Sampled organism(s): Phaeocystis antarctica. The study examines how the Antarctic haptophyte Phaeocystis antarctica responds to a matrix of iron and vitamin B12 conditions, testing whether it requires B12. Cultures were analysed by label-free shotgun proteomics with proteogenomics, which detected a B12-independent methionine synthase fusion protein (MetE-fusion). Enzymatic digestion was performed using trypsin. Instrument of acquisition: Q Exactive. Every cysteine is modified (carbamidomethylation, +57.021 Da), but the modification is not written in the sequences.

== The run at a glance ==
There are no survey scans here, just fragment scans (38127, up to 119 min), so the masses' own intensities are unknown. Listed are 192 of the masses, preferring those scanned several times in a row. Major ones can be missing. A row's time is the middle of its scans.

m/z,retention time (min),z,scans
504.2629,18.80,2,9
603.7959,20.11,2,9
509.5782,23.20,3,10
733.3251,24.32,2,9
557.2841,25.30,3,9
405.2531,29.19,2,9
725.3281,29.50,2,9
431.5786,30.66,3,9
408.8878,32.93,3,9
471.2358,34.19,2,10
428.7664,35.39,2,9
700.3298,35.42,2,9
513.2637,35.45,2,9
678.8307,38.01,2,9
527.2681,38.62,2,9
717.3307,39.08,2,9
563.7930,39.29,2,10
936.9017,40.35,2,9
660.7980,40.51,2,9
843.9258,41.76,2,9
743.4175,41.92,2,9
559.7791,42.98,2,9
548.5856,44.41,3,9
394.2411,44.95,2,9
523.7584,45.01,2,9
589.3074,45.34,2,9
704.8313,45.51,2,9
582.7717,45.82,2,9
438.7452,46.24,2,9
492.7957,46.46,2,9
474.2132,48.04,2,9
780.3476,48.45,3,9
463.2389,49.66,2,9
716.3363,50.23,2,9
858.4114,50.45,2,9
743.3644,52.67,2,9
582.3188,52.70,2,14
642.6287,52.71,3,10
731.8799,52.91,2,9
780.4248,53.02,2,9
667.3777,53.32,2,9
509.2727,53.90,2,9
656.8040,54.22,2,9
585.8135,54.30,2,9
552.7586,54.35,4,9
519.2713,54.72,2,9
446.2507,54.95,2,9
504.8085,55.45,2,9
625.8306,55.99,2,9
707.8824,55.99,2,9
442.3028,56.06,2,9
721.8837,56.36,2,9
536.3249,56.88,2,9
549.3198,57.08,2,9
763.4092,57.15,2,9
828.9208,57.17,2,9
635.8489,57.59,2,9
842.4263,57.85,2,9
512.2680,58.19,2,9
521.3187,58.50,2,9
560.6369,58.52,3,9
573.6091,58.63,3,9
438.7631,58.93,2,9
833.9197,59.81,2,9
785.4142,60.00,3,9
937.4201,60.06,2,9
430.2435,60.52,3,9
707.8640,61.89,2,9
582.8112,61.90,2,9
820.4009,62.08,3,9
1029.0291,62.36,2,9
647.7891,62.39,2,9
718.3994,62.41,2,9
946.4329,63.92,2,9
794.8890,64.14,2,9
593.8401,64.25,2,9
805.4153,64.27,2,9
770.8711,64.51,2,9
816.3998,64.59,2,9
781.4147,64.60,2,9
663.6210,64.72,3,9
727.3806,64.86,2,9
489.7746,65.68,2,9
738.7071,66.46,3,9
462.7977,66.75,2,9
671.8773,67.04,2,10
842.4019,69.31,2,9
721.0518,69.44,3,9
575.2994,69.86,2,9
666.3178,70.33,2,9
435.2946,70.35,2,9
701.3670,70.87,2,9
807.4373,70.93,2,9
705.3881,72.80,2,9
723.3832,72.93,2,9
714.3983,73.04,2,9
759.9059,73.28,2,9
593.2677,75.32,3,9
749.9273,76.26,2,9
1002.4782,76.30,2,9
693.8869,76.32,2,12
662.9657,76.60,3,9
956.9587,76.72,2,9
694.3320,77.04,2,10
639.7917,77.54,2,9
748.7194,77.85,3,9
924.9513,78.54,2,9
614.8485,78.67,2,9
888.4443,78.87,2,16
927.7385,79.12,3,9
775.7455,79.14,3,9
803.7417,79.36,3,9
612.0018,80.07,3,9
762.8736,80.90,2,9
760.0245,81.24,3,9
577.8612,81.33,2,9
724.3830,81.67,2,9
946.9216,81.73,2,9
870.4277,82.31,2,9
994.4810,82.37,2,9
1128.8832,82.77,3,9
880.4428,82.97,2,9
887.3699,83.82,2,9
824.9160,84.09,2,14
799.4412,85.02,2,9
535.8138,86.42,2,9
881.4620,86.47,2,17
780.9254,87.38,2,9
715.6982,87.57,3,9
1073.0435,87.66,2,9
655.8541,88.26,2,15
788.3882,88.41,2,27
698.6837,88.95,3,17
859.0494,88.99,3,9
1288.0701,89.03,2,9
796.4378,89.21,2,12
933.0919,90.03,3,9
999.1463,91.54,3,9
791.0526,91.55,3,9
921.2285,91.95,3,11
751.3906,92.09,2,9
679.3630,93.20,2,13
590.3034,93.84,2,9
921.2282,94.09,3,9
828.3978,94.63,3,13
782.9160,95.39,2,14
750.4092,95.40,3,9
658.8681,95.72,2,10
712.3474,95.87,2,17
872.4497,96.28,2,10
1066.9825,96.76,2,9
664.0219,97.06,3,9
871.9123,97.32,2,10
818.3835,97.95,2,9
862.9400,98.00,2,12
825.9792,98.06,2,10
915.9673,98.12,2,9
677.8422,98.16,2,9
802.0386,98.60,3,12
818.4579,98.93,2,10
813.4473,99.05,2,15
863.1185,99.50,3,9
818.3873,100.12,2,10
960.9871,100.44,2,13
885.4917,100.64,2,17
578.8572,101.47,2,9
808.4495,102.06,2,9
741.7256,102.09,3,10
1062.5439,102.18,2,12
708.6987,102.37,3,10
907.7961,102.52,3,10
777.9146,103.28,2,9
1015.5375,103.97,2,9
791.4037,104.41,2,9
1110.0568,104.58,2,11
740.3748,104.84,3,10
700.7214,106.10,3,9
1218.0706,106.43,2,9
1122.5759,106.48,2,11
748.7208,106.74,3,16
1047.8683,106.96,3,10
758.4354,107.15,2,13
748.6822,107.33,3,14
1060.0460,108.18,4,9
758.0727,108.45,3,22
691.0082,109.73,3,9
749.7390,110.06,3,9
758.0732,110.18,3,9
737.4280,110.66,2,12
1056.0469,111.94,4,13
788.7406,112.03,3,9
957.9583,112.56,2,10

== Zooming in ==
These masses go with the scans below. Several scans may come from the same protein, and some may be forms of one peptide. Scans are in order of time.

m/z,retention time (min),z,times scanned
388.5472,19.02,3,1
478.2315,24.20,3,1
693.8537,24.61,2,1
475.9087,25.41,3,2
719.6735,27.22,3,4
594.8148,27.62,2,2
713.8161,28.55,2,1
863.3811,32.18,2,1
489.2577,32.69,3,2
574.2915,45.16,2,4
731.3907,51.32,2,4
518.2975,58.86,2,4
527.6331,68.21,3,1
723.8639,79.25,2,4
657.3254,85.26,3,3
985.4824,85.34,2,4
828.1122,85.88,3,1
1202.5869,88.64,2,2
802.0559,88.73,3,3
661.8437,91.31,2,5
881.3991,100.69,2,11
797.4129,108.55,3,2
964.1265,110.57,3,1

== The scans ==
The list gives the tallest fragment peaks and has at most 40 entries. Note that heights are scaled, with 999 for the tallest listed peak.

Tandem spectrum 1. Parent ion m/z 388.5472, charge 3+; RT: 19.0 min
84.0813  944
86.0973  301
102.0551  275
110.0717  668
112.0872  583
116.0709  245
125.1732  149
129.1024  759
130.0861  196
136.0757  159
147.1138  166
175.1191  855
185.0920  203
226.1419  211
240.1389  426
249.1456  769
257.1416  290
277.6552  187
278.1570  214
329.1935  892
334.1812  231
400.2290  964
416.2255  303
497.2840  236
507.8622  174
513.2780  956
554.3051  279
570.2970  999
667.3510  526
Proposed sequence: RKDPPGPSPGR, high
Peak labels:
84.08 imm(K-NH3)
112.09 imm(R-NH3)
175.12 y1
185.09 internal PS
240.14 b4-H2O^2
249.15 b4^2
257.14 y5^2
329.19 y3
334.18 y7^2
400.23 b3
416.23 y4
497.28 b4
513.28 y5
570.30 y6
667.35 y7

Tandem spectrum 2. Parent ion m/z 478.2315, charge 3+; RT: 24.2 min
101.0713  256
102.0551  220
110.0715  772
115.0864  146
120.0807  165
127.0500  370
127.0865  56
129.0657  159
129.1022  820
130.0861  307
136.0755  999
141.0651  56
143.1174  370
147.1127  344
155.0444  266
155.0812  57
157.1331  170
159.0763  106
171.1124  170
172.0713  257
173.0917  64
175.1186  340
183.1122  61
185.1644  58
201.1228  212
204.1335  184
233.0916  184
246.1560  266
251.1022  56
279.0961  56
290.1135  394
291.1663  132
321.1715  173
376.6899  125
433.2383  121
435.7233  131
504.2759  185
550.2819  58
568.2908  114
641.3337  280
Proposed sequence: GNYDLTQHAAASGK, high
Peak labels:
101.07 imm(Q)
110.07 imm(H)
129.10 y1-H2O
130.09 y1-NH3
136.08 imm(Y)
141.07 internal AS-H2O
147.11 y1
155.04 b2-NH3
159.08 internal AS
172.07 b2
173.09 y4-NH3^2
204.13 y2
251.10 internal YD-CO
279.10 internal YD
291.17 y3
321.17 y7^2
376.69 y8-NH3^2
433.24 y5
435.72 y9^2
504.28 y6
641.33 y7

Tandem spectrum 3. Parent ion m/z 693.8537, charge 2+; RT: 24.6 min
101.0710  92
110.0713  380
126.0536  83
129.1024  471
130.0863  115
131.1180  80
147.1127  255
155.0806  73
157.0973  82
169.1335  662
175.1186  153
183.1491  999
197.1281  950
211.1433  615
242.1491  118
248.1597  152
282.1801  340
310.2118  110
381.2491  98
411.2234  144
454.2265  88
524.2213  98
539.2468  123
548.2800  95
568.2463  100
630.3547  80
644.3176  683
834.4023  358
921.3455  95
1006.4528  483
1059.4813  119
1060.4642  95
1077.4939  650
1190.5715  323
Proposed sequence: VPLAGDGQTHYTK, high
Peak labels:
101.07 imm(Q)
110.07 imm(H)
129.10 y1-H2O
130.09 y1-NH3
147.11 y1
169.13 a2
183.15 internal PL-CO
197.13 b2
211.14 internal PL
242.15 internal LAG
248.16 y2
282.18 internal PLA
310.21 b3
381.25 b4
411.22 y3
454.23 internal PLAGD
539.25 y10^2
548.28 y4
644.32 y12^2
834.40 y7
1006.45 y9
1059.48 y10-H2O
1060.46 y10-NH3
1077.49 y10
1190.57 y11

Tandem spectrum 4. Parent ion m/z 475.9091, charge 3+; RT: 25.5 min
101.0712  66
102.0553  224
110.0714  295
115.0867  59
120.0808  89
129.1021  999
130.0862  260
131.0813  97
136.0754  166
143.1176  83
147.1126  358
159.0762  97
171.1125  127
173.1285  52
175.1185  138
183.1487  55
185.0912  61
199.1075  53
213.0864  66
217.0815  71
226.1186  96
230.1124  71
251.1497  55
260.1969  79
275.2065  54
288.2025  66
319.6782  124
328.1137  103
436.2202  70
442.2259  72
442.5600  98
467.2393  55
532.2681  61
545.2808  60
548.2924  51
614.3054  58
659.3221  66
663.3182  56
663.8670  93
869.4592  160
Proposed sequence: TPDDKPINGFGHK, fairly high
Peak labels:
110.07 imm(H)
120.08 imm(F)
129.10 y1-H2O
130.09 y1-NH3
147.11 y1
171.11 a2
199.11 b2
328.11 internal PDD
442.23 y12^3
442.56 y12^3+i
545.28 y5
614.31 y11^2
659.32 y6
869.46 y8

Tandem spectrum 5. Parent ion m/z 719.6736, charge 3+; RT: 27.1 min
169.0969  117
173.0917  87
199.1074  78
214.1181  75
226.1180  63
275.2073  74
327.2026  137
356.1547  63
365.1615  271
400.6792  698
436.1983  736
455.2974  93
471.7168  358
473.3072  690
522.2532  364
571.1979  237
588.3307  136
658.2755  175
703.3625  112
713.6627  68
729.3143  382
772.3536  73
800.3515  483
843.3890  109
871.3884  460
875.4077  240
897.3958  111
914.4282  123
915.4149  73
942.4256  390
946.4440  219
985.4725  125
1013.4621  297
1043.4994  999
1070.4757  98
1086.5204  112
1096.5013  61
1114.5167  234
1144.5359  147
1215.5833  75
Proposed sequence: not identified

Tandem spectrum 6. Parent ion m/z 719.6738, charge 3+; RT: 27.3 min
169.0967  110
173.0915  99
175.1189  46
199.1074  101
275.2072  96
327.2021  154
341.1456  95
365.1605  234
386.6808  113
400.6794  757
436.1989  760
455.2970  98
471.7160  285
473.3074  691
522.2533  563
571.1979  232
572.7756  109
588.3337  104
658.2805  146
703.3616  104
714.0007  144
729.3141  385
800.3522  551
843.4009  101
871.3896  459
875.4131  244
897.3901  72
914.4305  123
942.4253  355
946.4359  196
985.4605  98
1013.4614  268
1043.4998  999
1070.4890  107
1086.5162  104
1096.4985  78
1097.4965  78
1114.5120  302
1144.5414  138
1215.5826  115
Proposed sequence: no peptide assigned

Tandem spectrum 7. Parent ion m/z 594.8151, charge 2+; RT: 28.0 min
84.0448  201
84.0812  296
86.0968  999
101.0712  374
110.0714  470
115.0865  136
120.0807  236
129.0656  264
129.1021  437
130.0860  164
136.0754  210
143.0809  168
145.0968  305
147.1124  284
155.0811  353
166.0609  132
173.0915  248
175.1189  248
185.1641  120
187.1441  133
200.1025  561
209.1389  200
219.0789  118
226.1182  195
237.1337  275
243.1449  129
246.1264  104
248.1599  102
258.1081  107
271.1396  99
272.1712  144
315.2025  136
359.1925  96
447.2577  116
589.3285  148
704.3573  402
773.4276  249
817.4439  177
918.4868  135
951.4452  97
Proposed sequence: GAAATIDAAAQTK, high
Peak labels:
84.04 imm(Q-NH3)
84.08 imm(K-NH3)
86.10 imm(L/I)
101.07 a2
115.09 internal AA-CO
129.07 b2
129.10 y1-H2O
130.09 y1-NH3
143.08 internal AA
145.10 internal AT-CO
147.11 y1
155.08 internal AT-H2O
173.09 internal AT
200.10 b3
243.14 a4
248.16 y2
258.11 internal DAA
271.14 b4
359.19 y3-NH3
447.26 y4
589.33 y6
704.36 y7
817.44 y8
918.49 y9

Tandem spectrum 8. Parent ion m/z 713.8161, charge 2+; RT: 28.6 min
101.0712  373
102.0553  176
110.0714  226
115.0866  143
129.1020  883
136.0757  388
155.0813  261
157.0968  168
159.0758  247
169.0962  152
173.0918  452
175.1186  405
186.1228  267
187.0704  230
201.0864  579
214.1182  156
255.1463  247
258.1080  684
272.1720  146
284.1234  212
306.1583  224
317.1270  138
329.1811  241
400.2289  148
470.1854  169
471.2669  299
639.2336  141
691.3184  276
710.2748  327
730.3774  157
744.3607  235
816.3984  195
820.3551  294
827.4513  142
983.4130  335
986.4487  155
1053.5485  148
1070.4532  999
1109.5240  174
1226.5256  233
Proposed sequence: AEGVSYEQQEMR, high
Peak labels:
101.07 imm(Q)
102.06 imm(E)
129.10 internal GV-CO
136.08 imm(Y)
157.10 internal GV
159.08 internal EG-CO
173.09 a2
175.12 y1
187.07 internal EG
201.09 b2
258.11 b3
306.16 y2
691.32 y5
820.36 y6
983.41 y7
1070.45 y8

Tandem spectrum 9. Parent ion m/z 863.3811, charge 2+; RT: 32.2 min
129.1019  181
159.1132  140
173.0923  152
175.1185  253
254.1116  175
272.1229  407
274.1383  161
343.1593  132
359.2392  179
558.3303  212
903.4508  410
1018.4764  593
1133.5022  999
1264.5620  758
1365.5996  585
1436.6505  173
Proposed sequence: TSTATMDDSEEAQAIR, high
Peak labels:
173.09 internal TA
175.12 y1
272.12 b3-H2O
274.14 internal TAT
343.16 b4-H2O
359.24 y3
558.33 y5
903.45 y8
1018.48 y9
1133.50 y10
1365.60 y12

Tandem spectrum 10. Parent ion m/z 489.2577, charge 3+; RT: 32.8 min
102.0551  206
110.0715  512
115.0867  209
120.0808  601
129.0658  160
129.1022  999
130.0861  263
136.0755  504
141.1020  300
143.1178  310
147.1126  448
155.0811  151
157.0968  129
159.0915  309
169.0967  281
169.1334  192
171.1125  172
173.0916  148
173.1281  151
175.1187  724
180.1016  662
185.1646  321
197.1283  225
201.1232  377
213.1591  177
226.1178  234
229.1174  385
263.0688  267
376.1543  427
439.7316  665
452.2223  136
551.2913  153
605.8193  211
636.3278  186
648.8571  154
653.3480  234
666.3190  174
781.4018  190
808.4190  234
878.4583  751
Proposed sequence: IM(ox)DLVPQNVHQR, fairly high
Peak labels:
110.07 imm(H)
175.12 y1
197.13 b2-CH4SO
376.15 b3
439.73 y7^2
636.33 y5-NH3
653.35 y5
781.40 y6
878.46 y7

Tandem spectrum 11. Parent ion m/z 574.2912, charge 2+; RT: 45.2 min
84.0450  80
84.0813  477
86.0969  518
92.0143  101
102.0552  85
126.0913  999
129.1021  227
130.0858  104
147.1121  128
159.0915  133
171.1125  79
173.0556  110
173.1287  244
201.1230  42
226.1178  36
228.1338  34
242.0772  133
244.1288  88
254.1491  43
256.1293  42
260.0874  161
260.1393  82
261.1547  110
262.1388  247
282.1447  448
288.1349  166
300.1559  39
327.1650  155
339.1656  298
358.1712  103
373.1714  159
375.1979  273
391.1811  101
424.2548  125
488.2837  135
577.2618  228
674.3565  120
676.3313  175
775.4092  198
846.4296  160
Proposed sequence: none found

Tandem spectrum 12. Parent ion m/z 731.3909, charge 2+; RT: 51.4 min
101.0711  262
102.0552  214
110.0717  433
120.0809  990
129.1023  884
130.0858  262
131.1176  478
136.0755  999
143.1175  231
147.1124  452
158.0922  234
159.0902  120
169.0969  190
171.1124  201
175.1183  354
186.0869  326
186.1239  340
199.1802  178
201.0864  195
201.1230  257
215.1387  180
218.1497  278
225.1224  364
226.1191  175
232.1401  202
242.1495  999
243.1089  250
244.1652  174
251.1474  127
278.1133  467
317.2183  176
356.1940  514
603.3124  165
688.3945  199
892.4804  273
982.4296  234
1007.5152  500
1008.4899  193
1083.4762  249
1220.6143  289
Proposed sequence: IQNVDGFSANVVAK, high
Peak labels:
101.07 imm(Q)
120.08 imm(F)
129.10 y1-H2O
130.09 y1-NH3
143.12 internal VA-CO
147.11 y1
158.09 internal AN-CO
171.11 internal VA
186.09 internal AN
201.12 y2-NH3
218.15 y2
225.12 b2-NH3
242.15 b2
243.11 internal QN
317.22 y3
356.19 b3
688.39 y7
892.48 y9
1007.52 y10
1220.61 y12

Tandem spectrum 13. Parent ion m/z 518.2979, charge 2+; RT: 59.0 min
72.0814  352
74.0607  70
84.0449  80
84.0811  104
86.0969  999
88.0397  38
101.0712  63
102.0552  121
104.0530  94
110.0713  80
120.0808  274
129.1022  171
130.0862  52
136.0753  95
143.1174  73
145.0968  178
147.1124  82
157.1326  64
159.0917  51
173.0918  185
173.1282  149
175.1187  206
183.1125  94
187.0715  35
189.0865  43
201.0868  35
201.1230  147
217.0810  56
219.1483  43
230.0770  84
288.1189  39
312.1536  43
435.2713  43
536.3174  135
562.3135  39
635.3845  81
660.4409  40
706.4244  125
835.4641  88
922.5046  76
Proposed sequence: LSEAVTFLR, high
Peak labels:
72.08 imm(V)
74.06 imm(T)
84.04 imm(E-H2O)
86.10 imm(L/I)
102.06 imm(E)
120.08 imm(F)
173.09 internal EA-CO
173.13 a2
175.12 y1
183.11 b2-H2O
189.09 internal SE-CO
201.09 internal EA
201.12 b2
217.08 internal SE
288.12 internal SEA
312.15 b3-H2O
435.27 y3
536.32 y4
635.38 y5
706.42 y6
835.46 y7
922.50 y8

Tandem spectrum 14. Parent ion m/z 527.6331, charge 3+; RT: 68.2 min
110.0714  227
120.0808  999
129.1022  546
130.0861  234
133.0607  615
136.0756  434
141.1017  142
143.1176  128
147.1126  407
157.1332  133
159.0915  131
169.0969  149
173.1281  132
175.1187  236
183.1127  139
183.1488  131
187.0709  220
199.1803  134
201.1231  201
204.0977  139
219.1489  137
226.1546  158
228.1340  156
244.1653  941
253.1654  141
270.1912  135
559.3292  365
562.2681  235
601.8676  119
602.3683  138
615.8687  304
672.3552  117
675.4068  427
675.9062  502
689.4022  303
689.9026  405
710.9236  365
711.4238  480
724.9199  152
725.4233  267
Proposed sequence: IRVPTPARPELFAN, fairly high
Peak labels:
120.08 imm(F)
133.06 y1
187.07 y2-NH3
204.10 y2
253.17 b2-NH3
270.19 b2
559.33 b10^2
615.87 b11^2
689.40 b12^2
689.90 b12^2+i
724.92 b13^2
725.42 b13^2+i

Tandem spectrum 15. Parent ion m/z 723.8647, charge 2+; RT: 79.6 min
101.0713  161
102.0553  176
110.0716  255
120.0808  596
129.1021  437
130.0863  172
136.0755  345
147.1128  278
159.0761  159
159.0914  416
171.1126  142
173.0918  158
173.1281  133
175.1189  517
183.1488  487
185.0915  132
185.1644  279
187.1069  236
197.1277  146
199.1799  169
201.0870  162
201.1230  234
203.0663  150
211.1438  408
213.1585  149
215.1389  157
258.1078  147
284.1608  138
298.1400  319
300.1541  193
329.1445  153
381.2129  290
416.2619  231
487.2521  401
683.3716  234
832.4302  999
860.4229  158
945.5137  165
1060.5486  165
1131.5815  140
Proposed sequence: DSLADLPGFDAAVR, high
Peak labels:
120.08 imm(F)
175.12 y1
203.07 b2
258.11 internal DAA
298.14 b3-H2O
300.15 internal LAD
416.26 y4
832.43 y8
945.51 y9
1060.55 y10
1131.58 y11

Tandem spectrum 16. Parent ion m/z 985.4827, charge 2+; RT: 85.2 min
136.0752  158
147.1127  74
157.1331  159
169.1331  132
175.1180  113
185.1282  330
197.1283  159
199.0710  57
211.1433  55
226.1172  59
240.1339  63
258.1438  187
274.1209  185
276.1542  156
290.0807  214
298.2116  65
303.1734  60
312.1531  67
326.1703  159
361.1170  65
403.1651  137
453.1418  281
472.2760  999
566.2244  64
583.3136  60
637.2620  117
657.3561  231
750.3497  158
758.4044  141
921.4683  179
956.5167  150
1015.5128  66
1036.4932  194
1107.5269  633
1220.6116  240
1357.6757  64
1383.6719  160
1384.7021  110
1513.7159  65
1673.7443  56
Proposed sequence: ALLCEYIADYTGQPVEK, high
Peak labels:
136.08 imm(Y)
147.11 y1
157.13 a2
169.13 internal PV-CO
185.13 b2
197.13 internal PV
226.12 internal QP
258.14 y2-H2O
274.12 internal LC
276.15 y2
290.08 internal CE
298.21 b3
326.17 internal PVE
403.17 internal LCE
453.14 internal CEY
472.28 y4
566.22 internal LCEY
583.31 y5-NH3
657.36 y6
750.35 b6
758.40 y7
921.47 y8
1036.49 y9
1107.53 y10
1220.61 y11
1383.67 y12

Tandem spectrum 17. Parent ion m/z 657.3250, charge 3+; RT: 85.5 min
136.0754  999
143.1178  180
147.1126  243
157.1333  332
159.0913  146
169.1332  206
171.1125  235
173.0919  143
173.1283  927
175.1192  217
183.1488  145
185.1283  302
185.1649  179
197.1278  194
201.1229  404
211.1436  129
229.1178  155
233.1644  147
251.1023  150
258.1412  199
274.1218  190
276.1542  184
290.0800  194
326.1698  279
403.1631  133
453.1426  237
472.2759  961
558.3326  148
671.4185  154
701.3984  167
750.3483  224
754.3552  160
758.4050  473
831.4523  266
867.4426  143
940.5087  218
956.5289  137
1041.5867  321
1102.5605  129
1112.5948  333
Same neutral mass as scan 16, at another charge and at about the same time. Recurring here: that scan's b2, b6, y1, y2, y4 and y7.
Proposed sequence: ALLCEYIADYTGQPVEK, fairly high
Peak labels:
136.08 imm(Y)
147.11 y1
157.13 a2
185.13 b2
258.14 y2-H2O
276.15 y2
326.17 internal PVE
403.16 internal LCE
453.14 internal CEY
472.28 y4
750.35 b6
758.41 y7

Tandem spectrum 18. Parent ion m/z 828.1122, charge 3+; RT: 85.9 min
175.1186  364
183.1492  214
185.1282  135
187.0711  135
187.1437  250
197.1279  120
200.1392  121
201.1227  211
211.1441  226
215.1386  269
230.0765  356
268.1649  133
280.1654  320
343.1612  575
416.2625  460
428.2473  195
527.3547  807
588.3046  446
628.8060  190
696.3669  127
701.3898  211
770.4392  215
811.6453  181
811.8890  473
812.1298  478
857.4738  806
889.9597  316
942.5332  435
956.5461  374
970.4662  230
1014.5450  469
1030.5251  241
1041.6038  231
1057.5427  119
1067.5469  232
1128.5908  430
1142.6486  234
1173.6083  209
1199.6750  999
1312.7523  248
Proposed sequence: IAAGEMLGGSTPVTLQVSGADPAVLK, low
Peak labels:
185.13 b2
268.16 internal PAV
343.16 internal GSTP
428.25 internal LQVS
527.35 y5
770.44 y8
857.47 y9
956.55 y10
970.47 b11-H2O

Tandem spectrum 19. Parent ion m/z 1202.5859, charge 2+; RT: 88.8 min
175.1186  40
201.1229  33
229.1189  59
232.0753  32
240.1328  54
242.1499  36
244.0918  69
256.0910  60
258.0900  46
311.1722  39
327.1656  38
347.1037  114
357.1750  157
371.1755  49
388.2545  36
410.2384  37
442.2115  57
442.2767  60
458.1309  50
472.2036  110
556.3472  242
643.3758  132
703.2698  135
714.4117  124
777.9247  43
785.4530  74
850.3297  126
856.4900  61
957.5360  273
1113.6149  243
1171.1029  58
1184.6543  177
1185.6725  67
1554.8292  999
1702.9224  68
Proposed sequence: DLQDCAFPCLAGVTAAASPAAAVK, high
Peak labels:
201.12 a2
229.12 b2
232.08 internal CA
240.13 internal PAA
242.15 internal LQ
244.09 internal QD
258.09 internal PC
311.17 internal PAAA
327.17 internal AASP
347.10 internal DCA
357.18 b3
371.18 internal PCL
388.25 y4
410.24 internal PAAAV
442.21 internal PCLA
472.20 b4
556.35 y6
643.38 y7
703.27 b6
714.41 y8
777.92 y17^2
785.45 y9
850.33 b7
856.49 y10
957.54 y11
1113.61 y13
1184.65 y14
1554.83 y17

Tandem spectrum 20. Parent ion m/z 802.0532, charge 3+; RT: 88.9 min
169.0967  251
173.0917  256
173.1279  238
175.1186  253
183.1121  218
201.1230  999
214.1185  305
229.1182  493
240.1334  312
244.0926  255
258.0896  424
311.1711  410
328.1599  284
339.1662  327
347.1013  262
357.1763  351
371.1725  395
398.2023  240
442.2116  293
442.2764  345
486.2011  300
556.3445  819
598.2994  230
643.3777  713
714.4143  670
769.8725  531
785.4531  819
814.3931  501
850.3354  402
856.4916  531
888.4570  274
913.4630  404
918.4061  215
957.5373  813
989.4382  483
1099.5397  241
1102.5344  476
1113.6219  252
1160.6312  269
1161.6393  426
Same neutral mass as scan 19, at another charge and at about the same time. Shared peaks include scan 19's b7, y6, y7, y8, y9, y10, y11 and y13.
Proposed sequence: DLQDCAFPCLAGVTAAASPAAAVK, fairly high
Peak labels:
169.10 internal PA
173.09 internal TA
201.12 a2
214.12 internal AAA
229.12 b2
240.13 internal PAA
244.09 internal QD
258.09 internal PC
311.17 internal PAAA
339.17 b3-H2O
347.10 internal DCA
357.18 b3
371.17 internal PCL
442.21 internal PCLA
556.34 y6
598.30 internal PCLAGV
643.38 y7
714.41 y8
785.45 y9
850.34 b7
856.49 y10
957.54 y11
1113.62 y13

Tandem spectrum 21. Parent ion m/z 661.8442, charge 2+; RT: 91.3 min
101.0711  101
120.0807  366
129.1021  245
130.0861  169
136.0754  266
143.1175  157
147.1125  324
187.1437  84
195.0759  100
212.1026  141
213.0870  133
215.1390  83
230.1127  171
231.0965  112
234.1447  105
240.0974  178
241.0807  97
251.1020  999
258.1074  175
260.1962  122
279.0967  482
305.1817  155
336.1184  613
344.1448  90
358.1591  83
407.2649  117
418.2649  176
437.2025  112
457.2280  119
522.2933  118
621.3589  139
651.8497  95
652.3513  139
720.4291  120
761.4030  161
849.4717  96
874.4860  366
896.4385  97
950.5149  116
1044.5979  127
Proposed sequence: DYGIIDEVLASK, high
Peak labels:
129.10 y1-H2O
130.09 y1-NH3
136.08 imm(Y)
147.11 y1
234.14 y2
251.10 a2
279.10 b2
305.18 y3
336.12 b3
344.14 internal DEV
358.16 internal IDE
418.26 y4
457.23 internal IDEV
761.40 y7
874.49 y8
1044.60 y10
Another precursor seems to contribute: QELTEVVDFLK, 2+, precursor 660.85. Ions: b2 258.11, y2 260.20, y3 407.26, y4 522.29, y5 621.36, y6 720.43, y7 849.47, y8 950.51

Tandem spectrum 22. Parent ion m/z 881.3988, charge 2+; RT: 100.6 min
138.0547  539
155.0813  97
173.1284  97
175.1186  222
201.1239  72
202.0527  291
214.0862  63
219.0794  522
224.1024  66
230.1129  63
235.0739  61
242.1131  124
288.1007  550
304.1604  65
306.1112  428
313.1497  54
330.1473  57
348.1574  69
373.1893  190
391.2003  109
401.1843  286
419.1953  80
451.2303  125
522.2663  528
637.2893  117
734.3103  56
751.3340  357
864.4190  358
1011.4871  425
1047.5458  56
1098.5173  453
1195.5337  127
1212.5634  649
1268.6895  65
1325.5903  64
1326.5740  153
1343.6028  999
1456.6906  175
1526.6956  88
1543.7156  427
Proposed sequence: no confident match

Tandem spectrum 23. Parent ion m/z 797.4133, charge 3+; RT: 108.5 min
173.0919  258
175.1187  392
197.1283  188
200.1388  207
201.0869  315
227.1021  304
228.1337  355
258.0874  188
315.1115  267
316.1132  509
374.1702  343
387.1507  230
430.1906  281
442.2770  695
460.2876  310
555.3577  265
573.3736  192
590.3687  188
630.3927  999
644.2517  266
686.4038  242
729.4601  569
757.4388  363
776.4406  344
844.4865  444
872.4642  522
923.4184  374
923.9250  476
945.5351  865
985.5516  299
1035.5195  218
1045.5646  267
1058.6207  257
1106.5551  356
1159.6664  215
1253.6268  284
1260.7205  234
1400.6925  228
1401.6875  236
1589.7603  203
Proposed sequence: AEDAEQPEFITTLTDVGITALR, fairly high
Peak labels:
173.09 a2
175.12 y1
201.09 b2
227.10 internal PE
316.11 b3
374.17 internal PEF
387.15 b4
442.28 y4-H2O
460.29 y4
555.36 y5-H2O
573.37 y5
630.39 y6
644.25 b6
729.46 y7
844.49 y8
945.54 y9
1058.62 y10
1159.67 y11
1260.72 y12

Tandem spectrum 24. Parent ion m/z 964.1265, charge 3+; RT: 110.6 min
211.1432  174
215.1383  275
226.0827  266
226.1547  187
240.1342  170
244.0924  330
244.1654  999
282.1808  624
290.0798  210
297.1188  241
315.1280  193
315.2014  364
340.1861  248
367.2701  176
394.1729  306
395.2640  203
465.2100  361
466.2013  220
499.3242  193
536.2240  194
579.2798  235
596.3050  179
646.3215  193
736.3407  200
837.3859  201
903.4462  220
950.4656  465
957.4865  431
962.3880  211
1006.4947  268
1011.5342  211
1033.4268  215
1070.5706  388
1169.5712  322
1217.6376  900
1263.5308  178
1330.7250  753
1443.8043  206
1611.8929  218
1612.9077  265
Proposed sequence: TISPWHDIPLEAGDGMYNFVCEIPK via the M+1 peak, fairly high
Peak labels:
215.14 b2
226.15 y2-H2O
244.09 internal AGD
244.17 y2
340.19 internal PLE
536.22 internal PWHD
646.32 y5
837.39 b7
950.47 b8
1006.49 y8
1169.57 y9

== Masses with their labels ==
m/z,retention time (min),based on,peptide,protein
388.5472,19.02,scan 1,RKDPPGPSPGR,ATP-dependent Clp protease proteolytic subunit (A0A7S0EWF6)
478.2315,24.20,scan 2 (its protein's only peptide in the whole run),GNYDLTQHAAASGK,Aminoacyl-transfer RNA synthetases class-II family profile domain-containing protein (A0A7S0I0N9) (rests on one peptide)
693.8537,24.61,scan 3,VPLAGDGQTHYTK,Uncharacterized protein (A0A7S0E451)
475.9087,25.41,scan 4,TPDDKPINGFGHK,inorganic diphosphatase (A0A7S0EXL4)
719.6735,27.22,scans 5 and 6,unknown,-
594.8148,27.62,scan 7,GAAATIDAAAQTK,Uncharacterized protein (A0A7S0I1W4)
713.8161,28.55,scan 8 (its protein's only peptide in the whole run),AEGVSYEQQEMR,Uncharacterized protein (A0A7S0I0V0) (rests on one peptide)
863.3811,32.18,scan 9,TSTATMDDSEEAQAIR,fructose-bisphosphatase (A0A7S0HLS7)
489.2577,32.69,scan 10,IM(ox)DLVPQNVHQR,fructose-bisphosphatase (A0A7S0HLS7)
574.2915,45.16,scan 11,unknown,-
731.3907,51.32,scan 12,IQNVDGFSANVVAK,DoxX family protein (A0A7S0F5G7)
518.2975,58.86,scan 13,LSEAVTFLR,Uncharacterized protein (A0A7S0I1W4)
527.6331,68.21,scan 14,IRVPTPARPELFAN,ATP-dependent Clp protease proteolytic subunit (A0A7S0EWF6)
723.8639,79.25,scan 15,DSLADLPGFDAAVR,PCI domain-containing protein (A0A7S0HSW3)
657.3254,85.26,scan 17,ALLCEYIADYTGQPVEK,ATP-dependent Clp protease proteolytic subunit (A0A7S0EWF6)
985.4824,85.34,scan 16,ALLCEYIADYTGQPVEK,ATP-dependent Clp protease proteolytic subunit (A0A7S0EWF6)
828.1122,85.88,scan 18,IAAGEMLGGSTPVTLQVSGADPAVLK (uncertain),"Lactate/malate dehydrogenase C-terminal domain-containing protein (A0A7S0NDM3), if the peptide is right"
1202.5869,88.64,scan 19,DLQDCAFPCLAGVTAAASPAAAVK,Lactate/malate dehydrogenase C-terminal domain-containing protein (A0A7S0NDM3)
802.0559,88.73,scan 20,DLQDCAFPCLAGVTAAASPAAAVK,Lactate/malate dehydrogenase C-terminal domain-containing protein (A0A7S0NDM3)
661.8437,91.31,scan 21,DYGIIDEVLASK,ATP-dependent Clp protease proteolytic subunit (A0A7S0EWF6)
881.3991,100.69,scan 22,unknown,-
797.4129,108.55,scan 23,AEDAEQPEFITTLTDVGITALR,DoxX family protein (A0A7S0F5G7)
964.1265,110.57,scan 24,TISPWHDIPLEAGDGMYNFVCEIPK via the M+1 peak,inorganic diphosphatase (A0A7S0EXL4)

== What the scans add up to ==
- Scans 1, 14, 16, 17 and 21: 4 peptides of ATP-dependent Clp protease proteolytic subunit (PANT1444_LOCUS13481, A0A7S0EWF6). These scans cover residues 54-64, 208-224 and 242-267 of its 267 residues.
- Scans 4 and 24: 2 peptides of inorganic diphosphatase (PANT1444_LOCUS14568, A0A7S0EXL4). These scans cover residues 68-92 and 232-244 of its 280 residues.
- Scans 7 and 13: 2 peptides of Uncharacterized protein (PANT1444_LOCUS19508, A0A7S0I1W4). These scans cover residues 330-342 and 428-436 of its 557 residues.
- Scans 9 and 10: 2 peptides of fructose-bisphosphatase (PANT1444_LOCUS8396, A0A7S0HLS7). These scans cover residues 396-407 and 429-444 of its 496 residues.
- Scans 12 and 23: 2 peptides of DoxX family protein (PANT1444_LOCUS16820, A0A7S0F5G7). These scans cover residues 43-64 and 79-92 of its 181 residues.